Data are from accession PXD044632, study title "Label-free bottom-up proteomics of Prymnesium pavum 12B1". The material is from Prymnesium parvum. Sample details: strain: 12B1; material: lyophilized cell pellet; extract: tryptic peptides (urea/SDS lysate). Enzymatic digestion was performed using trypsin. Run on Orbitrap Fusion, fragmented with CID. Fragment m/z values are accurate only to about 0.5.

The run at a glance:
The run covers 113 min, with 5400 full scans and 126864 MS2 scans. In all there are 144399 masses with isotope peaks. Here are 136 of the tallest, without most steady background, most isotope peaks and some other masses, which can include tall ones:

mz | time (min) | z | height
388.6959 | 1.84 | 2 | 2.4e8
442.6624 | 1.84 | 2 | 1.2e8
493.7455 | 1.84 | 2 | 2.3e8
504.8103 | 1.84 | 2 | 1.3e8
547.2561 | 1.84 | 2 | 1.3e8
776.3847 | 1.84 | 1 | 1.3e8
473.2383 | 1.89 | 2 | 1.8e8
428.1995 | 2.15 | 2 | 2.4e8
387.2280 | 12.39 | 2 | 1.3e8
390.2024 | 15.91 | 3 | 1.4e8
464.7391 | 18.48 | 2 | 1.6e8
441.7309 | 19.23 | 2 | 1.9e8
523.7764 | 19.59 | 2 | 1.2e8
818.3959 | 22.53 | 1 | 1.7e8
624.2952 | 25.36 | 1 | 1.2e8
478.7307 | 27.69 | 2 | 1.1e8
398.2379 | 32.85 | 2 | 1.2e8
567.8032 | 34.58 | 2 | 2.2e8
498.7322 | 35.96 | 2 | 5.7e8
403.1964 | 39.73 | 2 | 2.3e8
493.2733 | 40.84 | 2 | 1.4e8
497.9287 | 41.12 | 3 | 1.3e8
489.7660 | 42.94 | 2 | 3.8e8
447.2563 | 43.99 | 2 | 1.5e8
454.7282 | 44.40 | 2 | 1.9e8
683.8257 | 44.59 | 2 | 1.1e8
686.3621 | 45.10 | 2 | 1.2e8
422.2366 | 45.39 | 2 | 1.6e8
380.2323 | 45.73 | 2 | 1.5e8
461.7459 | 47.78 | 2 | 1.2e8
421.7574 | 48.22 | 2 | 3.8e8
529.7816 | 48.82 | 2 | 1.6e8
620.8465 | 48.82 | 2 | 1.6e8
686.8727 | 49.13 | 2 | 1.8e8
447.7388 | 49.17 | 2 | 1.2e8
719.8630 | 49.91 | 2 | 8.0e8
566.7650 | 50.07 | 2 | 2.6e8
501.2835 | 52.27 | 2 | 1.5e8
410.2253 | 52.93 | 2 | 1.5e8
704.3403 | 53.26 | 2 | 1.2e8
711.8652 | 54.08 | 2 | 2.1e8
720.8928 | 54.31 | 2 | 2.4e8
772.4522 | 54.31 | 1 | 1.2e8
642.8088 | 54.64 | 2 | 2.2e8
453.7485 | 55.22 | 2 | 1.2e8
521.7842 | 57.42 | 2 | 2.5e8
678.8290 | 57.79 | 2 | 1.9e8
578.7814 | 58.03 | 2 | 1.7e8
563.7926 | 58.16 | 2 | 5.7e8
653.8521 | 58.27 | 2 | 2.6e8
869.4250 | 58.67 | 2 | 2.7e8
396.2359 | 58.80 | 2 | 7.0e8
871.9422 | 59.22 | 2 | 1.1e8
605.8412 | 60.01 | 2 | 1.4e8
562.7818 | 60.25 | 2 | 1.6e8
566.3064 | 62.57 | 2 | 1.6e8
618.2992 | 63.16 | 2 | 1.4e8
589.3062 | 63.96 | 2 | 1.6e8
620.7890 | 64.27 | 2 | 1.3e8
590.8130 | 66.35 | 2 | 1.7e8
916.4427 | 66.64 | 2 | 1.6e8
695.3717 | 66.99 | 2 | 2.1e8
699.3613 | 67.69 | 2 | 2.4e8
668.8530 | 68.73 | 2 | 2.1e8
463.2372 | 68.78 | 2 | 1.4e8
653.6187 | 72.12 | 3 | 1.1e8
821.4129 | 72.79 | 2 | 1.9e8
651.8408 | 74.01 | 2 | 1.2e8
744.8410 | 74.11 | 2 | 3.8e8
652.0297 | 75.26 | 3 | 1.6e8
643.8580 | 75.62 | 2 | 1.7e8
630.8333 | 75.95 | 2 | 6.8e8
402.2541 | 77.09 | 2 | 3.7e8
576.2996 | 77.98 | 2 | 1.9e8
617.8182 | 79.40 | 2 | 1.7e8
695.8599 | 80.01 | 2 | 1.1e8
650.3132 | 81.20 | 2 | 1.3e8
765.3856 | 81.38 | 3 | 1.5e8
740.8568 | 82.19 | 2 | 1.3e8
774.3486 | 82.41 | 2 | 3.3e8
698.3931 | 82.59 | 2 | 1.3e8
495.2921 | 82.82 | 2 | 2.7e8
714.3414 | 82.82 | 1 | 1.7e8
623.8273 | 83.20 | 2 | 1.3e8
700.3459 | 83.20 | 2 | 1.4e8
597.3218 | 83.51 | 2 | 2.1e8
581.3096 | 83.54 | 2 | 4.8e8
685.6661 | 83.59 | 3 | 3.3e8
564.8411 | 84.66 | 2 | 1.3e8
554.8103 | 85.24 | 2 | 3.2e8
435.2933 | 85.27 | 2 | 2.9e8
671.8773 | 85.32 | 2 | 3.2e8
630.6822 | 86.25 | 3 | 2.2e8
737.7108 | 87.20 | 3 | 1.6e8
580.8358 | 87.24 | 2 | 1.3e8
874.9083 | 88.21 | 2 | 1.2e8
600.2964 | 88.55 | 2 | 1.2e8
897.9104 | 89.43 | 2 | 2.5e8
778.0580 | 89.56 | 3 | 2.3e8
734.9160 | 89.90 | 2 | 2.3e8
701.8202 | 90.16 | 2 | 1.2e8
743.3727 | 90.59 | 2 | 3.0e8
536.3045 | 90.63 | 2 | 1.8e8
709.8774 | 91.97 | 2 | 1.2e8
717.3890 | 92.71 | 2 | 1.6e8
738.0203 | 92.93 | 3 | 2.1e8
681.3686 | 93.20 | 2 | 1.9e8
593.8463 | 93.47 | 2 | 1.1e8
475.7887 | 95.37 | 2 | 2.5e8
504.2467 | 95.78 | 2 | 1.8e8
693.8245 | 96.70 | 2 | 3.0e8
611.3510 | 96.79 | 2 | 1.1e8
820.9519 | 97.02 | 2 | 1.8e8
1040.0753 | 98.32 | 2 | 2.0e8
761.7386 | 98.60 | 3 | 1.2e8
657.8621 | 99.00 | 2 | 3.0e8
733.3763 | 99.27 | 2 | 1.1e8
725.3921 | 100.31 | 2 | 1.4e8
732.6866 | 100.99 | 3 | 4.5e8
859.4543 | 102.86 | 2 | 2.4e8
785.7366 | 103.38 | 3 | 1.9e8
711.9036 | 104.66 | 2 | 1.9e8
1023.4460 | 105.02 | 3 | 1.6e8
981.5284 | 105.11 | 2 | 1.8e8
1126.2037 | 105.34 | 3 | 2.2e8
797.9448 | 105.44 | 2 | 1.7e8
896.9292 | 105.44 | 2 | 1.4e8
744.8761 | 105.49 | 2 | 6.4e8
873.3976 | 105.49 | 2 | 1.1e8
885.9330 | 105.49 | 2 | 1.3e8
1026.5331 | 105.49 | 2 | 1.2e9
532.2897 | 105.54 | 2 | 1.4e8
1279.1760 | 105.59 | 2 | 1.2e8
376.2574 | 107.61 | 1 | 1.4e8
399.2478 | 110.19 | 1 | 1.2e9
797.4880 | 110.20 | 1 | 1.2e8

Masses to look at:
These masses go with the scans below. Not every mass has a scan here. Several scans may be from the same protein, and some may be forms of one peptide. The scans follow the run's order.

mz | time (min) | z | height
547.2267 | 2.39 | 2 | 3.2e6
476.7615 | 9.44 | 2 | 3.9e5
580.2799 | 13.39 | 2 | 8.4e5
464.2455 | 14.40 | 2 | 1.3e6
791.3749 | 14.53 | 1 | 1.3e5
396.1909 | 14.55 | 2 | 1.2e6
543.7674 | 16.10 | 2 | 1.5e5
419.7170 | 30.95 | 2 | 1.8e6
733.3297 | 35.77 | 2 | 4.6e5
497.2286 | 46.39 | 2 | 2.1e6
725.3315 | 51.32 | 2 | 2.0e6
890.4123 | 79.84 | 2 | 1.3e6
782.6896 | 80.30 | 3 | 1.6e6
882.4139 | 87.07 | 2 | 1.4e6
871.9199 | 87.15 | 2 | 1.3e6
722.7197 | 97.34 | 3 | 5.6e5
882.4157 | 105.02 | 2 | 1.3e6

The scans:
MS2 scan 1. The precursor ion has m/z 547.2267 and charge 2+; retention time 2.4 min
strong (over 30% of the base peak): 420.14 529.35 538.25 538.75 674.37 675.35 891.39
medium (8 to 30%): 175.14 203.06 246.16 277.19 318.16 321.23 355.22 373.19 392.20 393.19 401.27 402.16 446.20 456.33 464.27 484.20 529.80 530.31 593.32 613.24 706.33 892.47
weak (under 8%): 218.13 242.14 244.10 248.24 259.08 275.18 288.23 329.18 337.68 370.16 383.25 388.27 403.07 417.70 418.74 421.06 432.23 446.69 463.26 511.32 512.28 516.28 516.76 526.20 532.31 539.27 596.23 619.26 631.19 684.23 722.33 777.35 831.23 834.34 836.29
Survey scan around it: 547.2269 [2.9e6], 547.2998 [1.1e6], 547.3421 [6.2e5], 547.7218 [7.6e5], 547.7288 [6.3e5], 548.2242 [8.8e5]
Possible sequences: not identified

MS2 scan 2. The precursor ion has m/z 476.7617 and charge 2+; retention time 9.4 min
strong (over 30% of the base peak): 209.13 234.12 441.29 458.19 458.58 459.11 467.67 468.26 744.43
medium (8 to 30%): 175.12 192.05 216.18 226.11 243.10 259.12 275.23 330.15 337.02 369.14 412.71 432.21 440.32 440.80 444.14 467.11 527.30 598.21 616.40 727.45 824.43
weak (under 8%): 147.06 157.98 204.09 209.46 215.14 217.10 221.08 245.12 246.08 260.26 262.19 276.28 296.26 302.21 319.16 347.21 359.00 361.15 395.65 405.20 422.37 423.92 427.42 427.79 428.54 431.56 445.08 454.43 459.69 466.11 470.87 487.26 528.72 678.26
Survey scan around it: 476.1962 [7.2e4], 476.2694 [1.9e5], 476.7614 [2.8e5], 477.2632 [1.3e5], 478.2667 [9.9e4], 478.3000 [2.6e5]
Possible sequences:
1. AHQELVAGK (very strong)
From: Fe2OG dioxygenase domain-containing protein (AB1Y20_004950, A0AB34J4J4)
Interpreted peaks: 147.06 (y1); 204.09 (y2); 209.13 (b2); 275.23 (y3); 319.16 (b3-H2O); 337.02 (b3); 441.29 (y8^2); 466.11 (b4); 467.67 (parent-H2O^2); 487.26 (y5); 616.40 (y6); 678.26 (b6); 727.45 (y7-NH3); 744.43 (y7)

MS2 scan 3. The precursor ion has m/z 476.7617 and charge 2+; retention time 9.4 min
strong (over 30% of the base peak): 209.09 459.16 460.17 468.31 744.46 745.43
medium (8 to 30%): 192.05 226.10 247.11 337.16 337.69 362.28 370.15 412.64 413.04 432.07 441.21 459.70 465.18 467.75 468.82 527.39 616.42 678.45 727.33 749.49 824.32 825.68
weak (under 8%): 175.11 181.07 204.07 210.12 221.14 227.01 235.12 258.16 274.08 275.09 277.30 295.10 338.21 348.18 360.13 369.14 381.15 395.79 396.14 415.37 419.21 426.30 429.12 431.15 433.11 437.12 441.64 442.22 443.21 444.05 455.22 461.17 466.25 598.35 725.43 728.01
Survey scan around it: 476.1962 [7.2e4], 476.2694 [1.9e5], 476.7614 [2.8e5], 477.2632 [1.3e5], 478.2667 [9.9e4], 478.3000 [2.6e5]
Same precursor as scan 2 and at about the same time. The peaks in common include scan 2's b2, b3, b6, y2, y3, y6, y7 and y8^2.
Possible sequences:
1. AHQELVAGK (very strong)
From: Fe2OG dioxygenase domain-containing protein (AB1Y20_004950, A0AB34J4J4)
Interpreted peaks: 181.07 (a2); 204.07 (y2); 209.09 (b2); 258.16 (y3-NH3); 275.09 (y3); 337.16 (b3); 441.21 (y8^2); 467.75 (parent-H2O^2); 598.35 (y6-H2O); 616.42 (y6); 678.45 (b6); 727.33 (y7-NH3); 744.46 (y7); 745.43 (y7 isotope); 749.49 (b7)

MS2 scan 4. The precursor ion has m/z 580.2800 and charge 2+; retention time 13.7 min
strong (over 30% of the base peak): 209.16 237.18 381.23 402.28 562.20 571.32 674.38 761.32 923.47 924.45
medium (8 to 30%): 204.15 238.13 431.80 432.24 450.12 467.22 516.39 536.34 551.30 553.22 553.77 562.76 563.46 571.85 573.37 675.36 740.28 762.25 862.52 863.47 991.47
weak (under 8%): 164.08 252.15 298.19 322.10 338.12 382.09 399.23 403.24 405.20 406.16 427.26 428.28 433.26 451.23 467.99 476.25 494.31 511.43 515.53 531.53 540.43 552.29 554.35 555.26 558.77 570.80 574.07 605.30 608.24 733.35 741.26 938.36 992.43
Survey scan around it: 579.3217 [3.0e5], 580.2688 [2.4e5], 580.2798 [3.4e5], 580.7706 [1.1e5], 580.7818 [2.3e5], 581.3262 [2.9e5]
Possible sequences:
1. EPATSTGNPTGK (very strong)
From: Thioredoxin domain-containing protein (AB1Y20_019199, A0AB34JUF4)
Interpreted peaks: 204.15 (y2); 209.16 (b2-H2O); 298.19 (b3); 381.23 (b4-H2O or y8^2); 399.23 (b4); 402.28 (y4); 403.24 (y4 isotope); 431.80 (y9^2); 467.22 (y10^2); 516.39 (y5); 571.32 (parent-H2O^2); 573.37 (y6); 674.38 (y7); 675.36 (y7 isotope); 740.28 (b8-H2O); 761.32 (y8); 762.25 (y8 isotope); 862.52 (y9); 938.36 (b10-H2O)

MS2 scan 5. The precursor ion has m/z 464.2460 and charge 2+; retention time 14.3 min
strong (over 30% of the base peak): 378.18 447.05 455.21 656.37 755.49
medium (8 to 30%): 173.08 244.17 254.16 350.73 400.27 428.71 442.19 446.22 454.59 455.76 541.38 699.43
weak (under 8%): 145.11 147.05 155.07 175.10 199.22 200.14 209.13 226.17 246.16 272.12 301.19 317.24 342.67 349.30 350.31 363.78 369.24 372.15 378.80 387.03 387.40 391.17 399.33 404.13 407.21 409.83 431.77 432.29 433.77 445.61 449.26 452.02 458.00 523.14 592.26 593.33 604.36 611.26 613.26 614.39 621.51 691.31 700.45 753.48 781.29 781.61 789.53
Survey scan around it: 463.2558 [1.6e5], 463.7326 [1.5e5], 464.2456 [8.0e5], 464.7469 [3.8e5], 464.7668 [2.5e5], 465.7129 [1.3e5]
Possible sequences:
1. ATVDSHGLK (very strong)
From: Uncharacterized protein (AB1Y20_005542, A0AB34J629)
Interpreted peaks: 145.11 (a2); 147.05 (y1); 155.07 (b2-H2O); 173.08 (b2); 244.17 (a3); 254.16 (b3-H2O); 272.12 (b3); 317.24 (y3); 369.24 (b4-H2O); 378.18 (y7^2); 428.71 (y8^2); 446.22 (a5); 455.21 (parent-H2O^2); 541.38 (y5); 611.26 (b6); 656.37 (y6); 755.49 (y7)

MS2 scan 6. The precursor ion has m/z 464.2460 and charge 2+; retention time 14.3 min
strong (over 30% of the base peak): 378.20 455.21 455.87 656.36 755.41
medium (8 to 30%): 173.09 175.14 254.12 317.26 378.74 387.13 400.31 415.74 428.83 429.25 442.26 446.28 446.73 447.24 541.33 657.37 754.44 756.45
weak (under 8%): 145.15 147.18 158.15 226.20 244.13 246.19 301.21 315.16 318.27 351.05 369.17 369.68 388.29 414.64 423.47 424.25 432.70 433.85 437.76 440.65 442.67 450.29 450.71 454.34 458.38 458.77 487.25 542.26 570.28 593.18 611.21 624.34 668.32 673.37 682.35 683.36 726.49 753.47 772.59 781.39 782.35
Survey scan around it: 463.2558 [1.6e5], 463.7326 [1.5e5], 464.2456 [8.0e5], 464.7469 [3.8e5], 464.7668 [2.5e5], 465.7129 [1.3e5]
The same precursor as scan 5 and at about the same time. The peaks in common include that scan's b6, y1, y3, y5, y6, y7, y7^2 and y8^2.
Possible sequences:
1. ATVDSHGLK (very strong)
From: Uncharacterized protein (AB1Y20_005542, A0AB34J629)
Interpreted peaks: 145.15 (a2); 147.18 (y1); 173.09 (b2); 244.13 (a3); 254.12 (b3-H2O); 317.26 (y3); 369.17 (b4-H2O); 378.20 (y7^2); 387.13 (b4); 428.83 (y8^2); 446.28 (a5); 454.34 (y4); 455.21 (parent-H2O^2); 541.33 (y5); 542.26 (y5 isotope); 611.21 (b6); 656.36 (y6); 657.37 (y6 isotope); 668.32 (b7); 755.41 (y7); 756.45 (y7 isotope); 781.39 (b8)

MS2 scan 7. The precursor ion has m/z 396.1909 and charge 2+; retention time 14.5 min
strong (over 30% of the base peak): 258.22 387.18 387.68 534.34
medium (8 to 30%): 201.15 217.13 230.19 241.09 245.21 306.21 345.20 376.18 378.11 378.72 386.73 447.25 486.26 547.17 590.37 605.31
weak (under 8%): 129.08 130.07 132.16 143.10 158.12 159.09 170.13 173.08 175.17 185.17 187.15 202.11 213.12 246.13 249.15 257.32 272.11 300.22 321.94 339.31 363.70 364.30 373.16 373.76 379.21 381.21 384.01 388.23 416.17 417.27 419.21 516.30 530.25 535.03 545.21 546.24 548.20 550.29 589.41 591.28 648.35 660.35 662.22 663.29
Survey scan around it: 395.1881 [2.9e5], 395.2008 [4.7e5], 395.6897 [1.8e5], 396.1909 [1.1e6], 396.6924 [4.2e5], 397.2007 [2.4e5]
Possible sequences:
1. WASAGSGR (strong)
From: Thioredoxin domain-containing protein (AB1Y20_019199, A0AB34JUF4)
Interpreted peaks: 158.12 (y1-NH3); 175.17 (y1); 230.19 (a2); 241.09 (b2-NH3); 258.22 (b2); 345.20 (b3); 376.18 (y4); 387.68 (parent-H2O^2); 416.17 (b4); 447.25 (y5); 516.30 (y6-H2O); 534.34 (y6); 605.31 (y7)

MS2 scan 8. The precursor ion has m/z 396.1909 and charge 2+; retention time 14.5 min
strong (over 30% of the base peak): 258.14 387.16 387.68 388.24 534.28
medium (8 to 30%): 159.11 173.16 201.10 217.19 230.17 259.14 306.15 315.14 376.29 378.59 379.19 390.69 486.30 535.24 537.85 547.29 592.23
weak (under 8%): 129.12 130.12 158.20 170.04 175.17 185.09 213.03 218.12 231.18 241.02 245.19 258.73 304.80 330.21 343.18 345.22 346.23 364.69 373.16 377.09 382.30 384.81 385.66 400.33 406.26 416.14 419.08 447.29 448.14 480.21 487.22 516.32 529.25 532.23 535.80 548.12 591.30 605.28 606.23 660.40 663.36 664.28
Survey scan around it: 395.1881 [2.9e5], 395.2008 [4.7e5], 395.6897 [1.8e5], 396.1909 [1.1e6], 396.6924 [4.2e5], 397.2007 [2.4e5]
The same precursor as scan 7 and at about the same time. Recurring here: scan 7's b2, b3, b4, y1, y4, y5, y6 and y7.
Possible sequences:
1. WASAGSGR (moderate)
From: Thioredoxin domain-containing protein (AB1Y20_019199, A0AB34JUF4), if the peptide is right
Interpreted peaks: 175.17 (y1); 230.17 (a2); 258.14 (b2); 345.22 (b3); 376.29 (y4); 387.16 (parent-H2O^2); 416.14 (b4); 447.29 (y5); 516.32 (y6-H2O); 534.28 (y6); 535.24 (y6 isotope); 605.28 (y7)

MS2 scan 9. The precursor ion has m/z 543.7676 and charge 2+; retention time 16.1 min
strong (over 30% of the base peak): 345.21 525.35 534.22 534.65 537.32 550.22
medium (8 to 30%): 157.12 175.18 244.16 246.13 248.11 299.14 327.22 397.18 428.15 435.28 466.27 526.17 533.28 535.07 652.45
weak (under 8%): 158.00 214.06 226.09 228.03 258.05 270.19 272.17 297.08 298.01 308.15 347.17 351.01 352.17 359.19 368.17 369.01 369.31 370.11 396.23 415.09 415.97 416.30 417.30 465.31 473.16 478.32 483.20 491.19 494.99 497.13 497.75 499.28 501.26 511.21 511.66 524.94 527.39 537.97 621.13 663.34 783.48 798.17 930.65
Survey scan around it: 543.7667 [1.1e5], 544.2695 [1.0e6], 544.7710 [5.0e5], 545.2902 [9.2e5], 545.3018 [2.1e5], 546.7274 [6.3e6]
Possible sequences:
1. RYDDAPPPR (very strong)
From: RRM domain-containing protein (AB1Y20_004544, A0AB34IWR7)
Interpreted peaks: 157.12 (y1-H2O); 175.18 (y1); 272.17 (y2); 369.31 (y3); 435.28 (b3); 466.27 (y4); 533.28 (b4-NH3); 534.65 (parent-H2O^2); 537.32 (y5); 550.22 (b4); 652.45 (y6)

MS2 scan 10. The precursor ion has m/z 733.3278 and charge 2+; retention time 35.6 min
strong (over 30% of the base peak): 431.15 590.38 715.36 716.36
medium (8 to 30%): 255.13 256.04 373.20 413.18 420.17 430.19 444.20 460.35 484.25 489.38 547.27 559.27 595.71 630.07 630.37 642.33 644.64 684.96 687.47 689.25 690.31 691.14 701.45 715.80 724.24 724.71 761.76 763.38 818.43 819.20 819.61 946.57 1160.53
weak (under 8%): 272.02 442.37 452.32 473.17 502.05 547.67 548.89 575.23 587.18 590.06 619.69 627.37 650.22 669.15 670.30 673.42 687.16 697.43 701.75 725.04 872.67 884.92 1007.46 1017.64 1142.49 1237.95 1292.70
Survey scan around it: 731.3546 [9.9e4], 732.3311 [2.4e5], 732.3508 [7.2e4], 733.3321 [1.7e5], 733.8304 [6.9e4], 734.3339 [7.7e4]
Possible sequences:
1. EVGSM(ox)QGADDTALR (very strong)
From: Thioredoxin domain-containing protein (AB1Y20_019199, A0AB34JUF4)
Interpreted peaks: 373.20 (b4); 442.37 (y4-H2O); 460.35 (y4); 547.27 (y10^2); 575.23 (y5); 630.37 (b6-H2O); 673.42 (y6-NH3); 687.16 (b7-H2O); 724.24 (parent-H2O^2); 818.43 (y8); 946.57 (y9); 1160.53 (b12-H2O)

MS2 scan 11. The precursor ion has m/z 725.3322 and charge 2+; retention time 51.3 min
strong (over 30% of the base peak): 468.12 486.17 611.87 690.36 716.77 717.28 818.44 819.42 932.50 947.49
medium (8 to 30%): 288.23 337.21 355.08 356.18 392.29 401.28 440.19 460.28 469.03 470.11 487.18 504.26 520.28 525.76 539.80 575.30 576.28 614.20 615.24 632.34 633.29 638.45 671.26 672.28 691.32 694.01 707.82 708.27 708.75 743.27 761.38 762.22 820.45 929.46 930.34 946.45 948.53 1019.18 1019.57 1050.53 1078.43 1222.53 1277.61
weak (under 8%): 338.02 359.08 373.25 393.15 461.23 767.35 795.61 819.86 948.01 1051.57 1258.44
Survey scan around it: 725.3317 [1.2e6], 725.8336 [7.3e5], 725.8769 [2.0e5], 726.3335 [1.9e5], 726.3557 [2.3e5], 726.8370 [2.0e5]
Relative to scan 10, this peptide measures about 15.99 Da lighter. Shared peaks include that scan's b4, y4, y5, y8 and y9.
Possible sequences:
1. EVGSMQGADDTALR (very strong)
From: Thioredoxin domain-containing protein (AB1Y20_019199, A0AB34JUF4)
Interpreted peaks: 288.23 (y2); 355.08 (b4-H2O); 359.08 (y3); 373.25 (b4); 460.28 (y4); 486.17 (b5-H2O); 487.18 (b5-H2O isotope); 504.26 (b5); 575.30 (y5); 614.20 (b6-H2O); 615.24 (b6-NH3); 632.34 (b6); 671.26 (b7-H2O); 672.28 (b7-NH3 or y6-H2O); 690.36 (y6); 716.77 (parent-H2O^2); 717.28 (parent-NH3^2); 743.27 (b8-NH3 or y7-H2O); 761.38 (y7); 762.22 (y7 isotope); 818.44 (y8); 929.46 (y9-NH3); 946.45 (y9); 1258.44 (b13-NH3)

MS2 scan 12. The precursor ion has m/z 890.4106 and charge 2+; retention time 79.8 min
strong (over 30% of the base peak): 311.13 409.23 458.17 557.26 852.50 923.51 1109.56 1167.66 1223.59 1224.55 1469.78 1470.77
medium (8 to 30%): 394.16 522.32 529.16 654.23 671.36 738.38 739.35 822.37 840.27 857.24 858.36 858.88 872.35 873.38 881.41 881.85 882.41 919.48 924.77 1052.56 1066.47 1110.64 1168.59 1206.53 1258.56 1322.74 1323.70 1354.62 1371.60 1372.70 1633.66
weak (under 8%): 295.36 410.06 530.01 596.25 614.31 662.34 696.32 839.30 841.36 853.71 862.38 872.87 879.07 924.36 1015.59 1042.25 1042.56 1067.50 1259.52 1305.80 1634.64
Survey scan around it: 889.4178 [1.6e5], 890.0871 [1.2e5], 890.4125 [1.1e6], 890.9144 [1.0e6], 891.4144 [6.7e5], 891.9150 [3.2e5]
Possible sequences:
1. YM(ox)FVNGEANSEIYVK (very strong)
From: Profilin (AB1Y20_007993, A0AB34IWH8)
Interpreted peaks: 311.13 (b2); 409.23 (y3); 410.06 (y3 isotope); 458.17 (b3); 522.32 (y4); 557.26 (b4); 654.23 (b5-NH3); 671.36 (b5); 738.38 (y6); 839.30 (b7-H2O); 840.27 (b7-NH3); 841.36 (b7-NH3 isotope); 852.50 (y7); 857.24 (b7); 881.41 (parent-H2O^2); 923.51 (y8); 924.36 (y8 isotope); 1042.56 (b9); 1052.56 (y9); 1109.56 (y10); 1110.64 (y10 isotope); 1206.53 (y11-NH3); 1223.59 (y11); 1224.55 (y11 isotope); 1258.56 (b11); 1259.52 (b11 isotope); 1322.74 (y12); 1323.70 (y12 isotope); 1354.62 (b12-NH3); 1371.60 (b12); 1372.70 (b12 isotope); 1469.78 (y13); 1470.77 (y13 isotope); 1633.66 (b14); 1634.64 (b14 isotope)

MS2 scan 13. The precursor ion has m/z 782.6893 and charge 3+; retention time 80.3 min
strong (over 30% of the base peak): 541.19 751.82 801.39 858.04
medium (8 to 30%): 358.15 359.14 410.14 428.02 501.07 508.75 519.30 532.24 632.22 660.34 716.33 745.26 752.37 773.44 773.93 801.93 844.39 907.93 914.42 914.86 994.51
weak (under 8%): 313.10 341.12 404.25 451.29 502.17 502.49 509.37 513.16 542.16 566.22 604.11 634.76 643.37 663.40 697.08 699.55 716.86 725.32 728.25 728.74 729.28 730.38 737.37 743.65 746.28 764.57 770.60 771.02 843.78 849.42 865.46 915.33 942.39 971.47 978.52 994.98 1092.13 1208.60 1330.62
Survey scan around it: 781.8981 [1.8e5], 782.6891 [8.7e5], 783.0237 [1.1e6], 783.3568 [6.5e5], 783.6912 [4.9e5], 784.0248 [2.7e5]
Possible sequences:
1. C(pyrocam)NTC(cam)ILVAYHDDKIQPGAC(cam)K (moderate)
From: Profilin (AB1Y20_007993, A0AB34IWH8), if the peptide is right
Interpreted peaks: 341.12 (b3-H2O); 359.14 (b3); 451.29 (y8^2); 501.07 (b4-H2O); 508.75 (y9^2); 532.24 (y5); 632.22 (b5); 634.76 (y11^2); 643.37 (y6-NH3); 660.34 (y6); 716.33 (y12^2); 728.25 (b6-NH3); 745.26 (b6); 746.28 (b6 isotope); 751.82 (y13^2); 773.44 (y7); 801.39 (y14^2); 844.39 (b7); 858.04 (y15^2); 907.93 (b15^2); 914.42 (y16^2); 994.51 (y17^2); 1330.62 (b11)

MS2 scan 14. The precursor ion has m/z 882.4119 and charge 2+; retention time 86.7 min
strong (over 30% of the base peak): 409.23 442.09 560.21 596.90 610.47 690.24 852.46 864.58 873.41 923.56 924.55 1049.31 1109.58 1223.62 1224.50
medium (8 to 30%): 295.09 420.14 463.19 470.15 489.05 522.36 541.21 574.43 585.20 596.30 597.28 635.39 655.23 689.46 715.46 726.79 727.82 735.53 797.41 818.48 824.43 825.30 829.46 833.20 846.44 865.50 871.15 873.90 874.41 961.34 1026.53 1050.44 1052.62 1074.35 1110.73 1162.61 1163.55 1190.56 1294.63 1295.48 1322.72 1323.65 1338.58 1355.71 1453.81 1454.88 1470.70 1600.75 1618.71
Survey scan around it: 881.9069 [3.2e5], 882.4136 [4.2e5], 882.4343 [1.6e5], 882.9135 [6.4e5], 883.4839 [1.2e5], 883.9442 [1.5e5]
Compared with scan 12, this peptide measures about 16.00 Da lighter. Shared peaks include scan 12's y3, y4, y7, y8, y9, y10, y11 and y12. Moved by the same mass: that scan's b2 to 295.09, b3 to 442.09, b4 to 541.21, b5 to 655.23, b9 to 1026.53.
Possible sequences:
1. YMFVNGEANSEIYVK (very strong)
From: Profilin (AB1Y20_007993, A0AB34IWH8)
Interpreted peaks: 295.09 (b2); 409.23 (y3); 442.09 (b3); 522.36 (y4); 541.21 (b4); 655.23 (b5); 735.53 (y13^2); 824.43 (b7-NH3); 852.46 (y7); 873.41 (parent-H2O^2); 923.56 (y8); 924.55 (y8 isotope); 1026.53 (b9); 1052.62 (y9); 1109.58 (y10); 1110.73 (y10 isotope); 1223.62 (y11); 1224.50 (y11 isotope); 1322.72 (y12); 1323.65 (y12 isotope); 1338.58 (b12-NH3); 1355.71 (b12); 1600.75 (y14)

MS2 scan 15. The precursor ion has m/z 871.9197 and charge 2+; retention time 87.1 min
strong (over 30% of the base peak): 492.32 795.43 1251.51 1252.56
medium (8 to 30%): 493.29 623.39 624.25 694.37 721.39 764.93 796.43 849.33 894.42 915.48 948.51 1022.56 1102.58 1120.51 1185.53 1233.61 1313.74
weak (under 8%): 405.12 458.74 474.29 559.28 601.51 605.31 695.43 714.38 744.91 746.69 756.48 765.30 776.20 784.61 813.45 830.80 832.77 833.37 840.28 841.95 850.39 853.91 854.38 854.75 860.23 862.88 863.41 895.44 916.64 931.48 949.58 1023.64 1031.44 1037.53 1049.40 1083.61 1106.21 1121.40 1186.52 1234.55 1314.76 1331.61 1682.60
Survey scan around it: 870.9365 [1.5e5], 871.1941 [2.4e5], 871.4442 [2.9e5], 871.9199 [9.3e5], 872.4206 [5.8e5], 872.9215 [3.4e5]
Possible sequences:
1. DVSQQYQVTAMPTFK (very strong)
From: Thioredoxin domain-containing protein (AB1Y20_019199, A0AB34JUF4)
Interpreted peaks: 474.29 (y4-H2O); 492.32 (y4); 493.29 (y4 isotope); 605.31 (y5-H2O); 623.39 (y5); 624.25 (y5 isotope); 694.37 (y6); 695.43 (y6 isotope); 721.39 (b6); 764.93 (y13^2); 795.43 (y7); 796.43 (y7 isotope); 849.33 (b7); 850.39 (b7 isotope); 894.42 (y8); 895.44 (y8 isotope); 931.48 (b8-NH3); 948.51 (b8); 949.58 (b8 isotope); 1022.56 (y9); 1023.64 (y9 isotope); 1031.44 (b9-H2O); 1049.40 (b9); 1102.58 (b10-H2O); 1120.51 (b10); 1121.40 (b10 isotope); 1185.53 (y10); 1186.52 (y10 isotope); 1233.61 (b11-H2O); 1251.51 (b11); 1252.56 (b11 isotope); 1313.74 (y11); 1314.76 (y11 isotope); 1331.61 (b12-NH3)

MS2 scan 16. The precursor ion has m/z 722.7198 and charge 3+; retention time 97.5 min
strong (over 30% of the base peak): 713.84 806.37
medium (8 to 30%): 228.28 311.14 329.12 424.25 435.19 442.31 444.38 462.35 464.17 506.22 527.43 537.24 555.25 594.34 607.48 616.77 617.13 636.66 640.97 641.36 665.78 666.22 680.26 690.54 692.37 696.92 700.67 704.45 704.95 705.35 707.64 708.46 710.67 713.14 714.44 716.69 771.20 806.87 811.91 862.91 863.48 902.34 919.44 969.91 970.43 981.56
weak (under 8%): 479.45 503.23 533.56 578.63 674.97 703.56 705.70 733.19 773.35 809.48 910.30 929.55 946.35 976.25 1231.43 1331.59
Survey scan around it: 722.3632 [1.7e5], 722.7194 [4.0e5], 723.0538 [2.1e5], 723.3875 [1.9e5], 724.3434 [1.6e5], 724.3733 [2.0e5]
Possible sequences:
1. INTLLGLPYDHGEELQVVR (strong)
From: Fe2OG dioxygenase domain-containing protein (AB1Y20_004950, A0AB34J4J4)
Interpreted peaks: 228.28 (b2); 311.14 (b3-H2O); 329.12 (b3); 424.25 (b4-H2O); 442.31 (b4); 533.56 (y9^2); 537.24 (b5-H2O); 555.25 (b5); 594.34 (b6-H2O); 703.56 (b13-H2O^2); 708.46 (b7-NH3); 716.69 (parent-H2O^3); 806.37 (y14^2); 862.91 (y15^2); 919.44 (y16^2); 929.55 (y8); 969.91 (y17^2)

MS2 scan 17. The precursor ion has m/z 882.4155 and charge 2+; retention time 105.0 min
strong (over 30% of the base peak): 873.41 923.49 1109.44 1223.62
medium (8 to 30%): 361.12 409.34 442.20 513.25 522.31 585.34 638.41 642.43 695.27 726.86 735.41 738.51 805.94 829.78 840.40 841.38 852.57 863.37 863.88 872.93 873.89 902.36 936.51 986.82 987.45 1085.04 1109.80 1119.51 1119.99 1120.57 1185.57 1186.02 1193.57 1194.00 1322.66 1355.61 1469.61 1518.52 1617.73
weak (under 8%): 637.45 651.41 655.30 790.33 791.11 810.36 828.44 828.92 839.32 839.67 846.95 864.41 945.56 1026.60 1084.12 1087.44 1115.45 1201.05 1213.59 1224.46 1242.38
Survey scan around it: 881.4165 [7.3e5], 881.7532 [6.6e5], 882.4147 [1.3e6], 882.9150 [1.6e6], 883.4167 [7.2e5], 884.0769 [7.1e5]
Same precursor as scan 14, but 18 min later. The peaks in common include that scan's y3, y4, y7, y8, y10, y11, y12 and y13^2.
Possible sequences:
1. YMFVNGEANSEIYVK (very strong)
From: Profilin (AB1Y20_007993, A0AB34IWH8)
Interpreted peaks: 409.34 (y3); 442.20 (b3); 513.25 (a4); 522.31 (y4); 637.45 (b5-H2O); 638.41 (b5-NH3); 651.41 (y5); 655.30 (b5); 695.27 (b6-NH3); 735.41 (y13^2); 738.51 (y6); 841.38 (b7); 852.57 (y7); 873.41 (parent-H2O^2); 923.49 (y8); 1026.60 (b9); 1109.44 (y10); 1223.62 (y11); 1242.38 (b11); 1322.66 (y12); 1355.61 (b12); 1469.61 (y13); 1518.52 (b13); 1617.73 (b14)

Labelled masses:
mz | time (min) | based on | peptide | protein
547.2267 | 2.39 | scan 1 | unknown | -
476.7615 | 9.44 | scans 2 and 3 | AHQELVAGK | Fe2OG dioxygenase domain-containing protein (A0AB34J4J4)
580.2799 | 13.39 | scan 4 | EPATSTGNPTGK | Thioredoxin domain-containing protein (A0AB34JUF4)
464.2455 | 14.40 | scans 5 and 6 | ATVDSHGLK | Uncharacterized protein (A0AB34J629)
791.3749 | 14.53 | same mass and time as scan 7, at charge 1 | WASAGSGR | Thioredoxin domain-containing protein (A0AB34JUF4)
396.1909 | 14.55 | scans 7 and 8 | WASAGSGR | Thioredoxin domain-containing protein (A0AB34JUF4)
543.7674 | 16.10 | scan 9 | RYDDAPPPR | RRM domain-containing protein (A0AB34IWR7)
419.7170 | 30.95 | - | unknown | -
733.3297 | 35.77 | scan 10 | EVGSM(ox)QGADDTALR | Thioredoxin domain-containing protein (A0AB34JUF4)
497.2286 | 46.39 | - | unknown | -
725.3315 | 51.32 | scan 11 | EVGSMQGADDTALR | Thioredoxin domain-containing protein (A0AB34JUF4)
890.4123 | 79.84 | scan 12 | YM(ox)FVNGEANSEIYVK | Profilin (A0AB34IWH8)
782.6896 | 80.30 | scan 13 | C(pyrocam)NTC(cam)ILVAYHDDKIQPGAC(cam)K (uncertain) | Profilin (A0AB34IWH8), if the peptide is right
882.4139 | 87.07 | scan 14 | YMFVNGEANSEIYVK | Profilin (A0AB34IWH8)
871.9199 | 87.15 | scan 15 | DVSQQYQVTAMPTFK | Thioredoxin domain-containing protein (A0AB34JUF4)
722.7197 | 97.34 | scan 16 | INTLLGLPYDHGEELQVVR | Fe2OG dioxygenase domain-containing protein (A0AB34J4J4)
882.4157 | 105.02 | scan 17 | YMFVNGEANSEIYVK | Profilin (A0AB34IWH8)

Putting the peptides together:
- Scans 2, 3 and 16: 2 peptides of Fe2OG dioxygenase domain-containing protein (AB1Y20_004950, A0AB34J4J4). These scans cover residues 194-212 and 337-345 of its 367 residues.
- Scans 4, 7, 10, 11 and 15: 4 peptides of Thioredoxin domain-containing protein (AB1Y20_019199, A0AB34JUF4). These scans cover residues 102-113, 191-205, 212-225 and 238-245 of its 247 residues. Scan 8 may belong here too.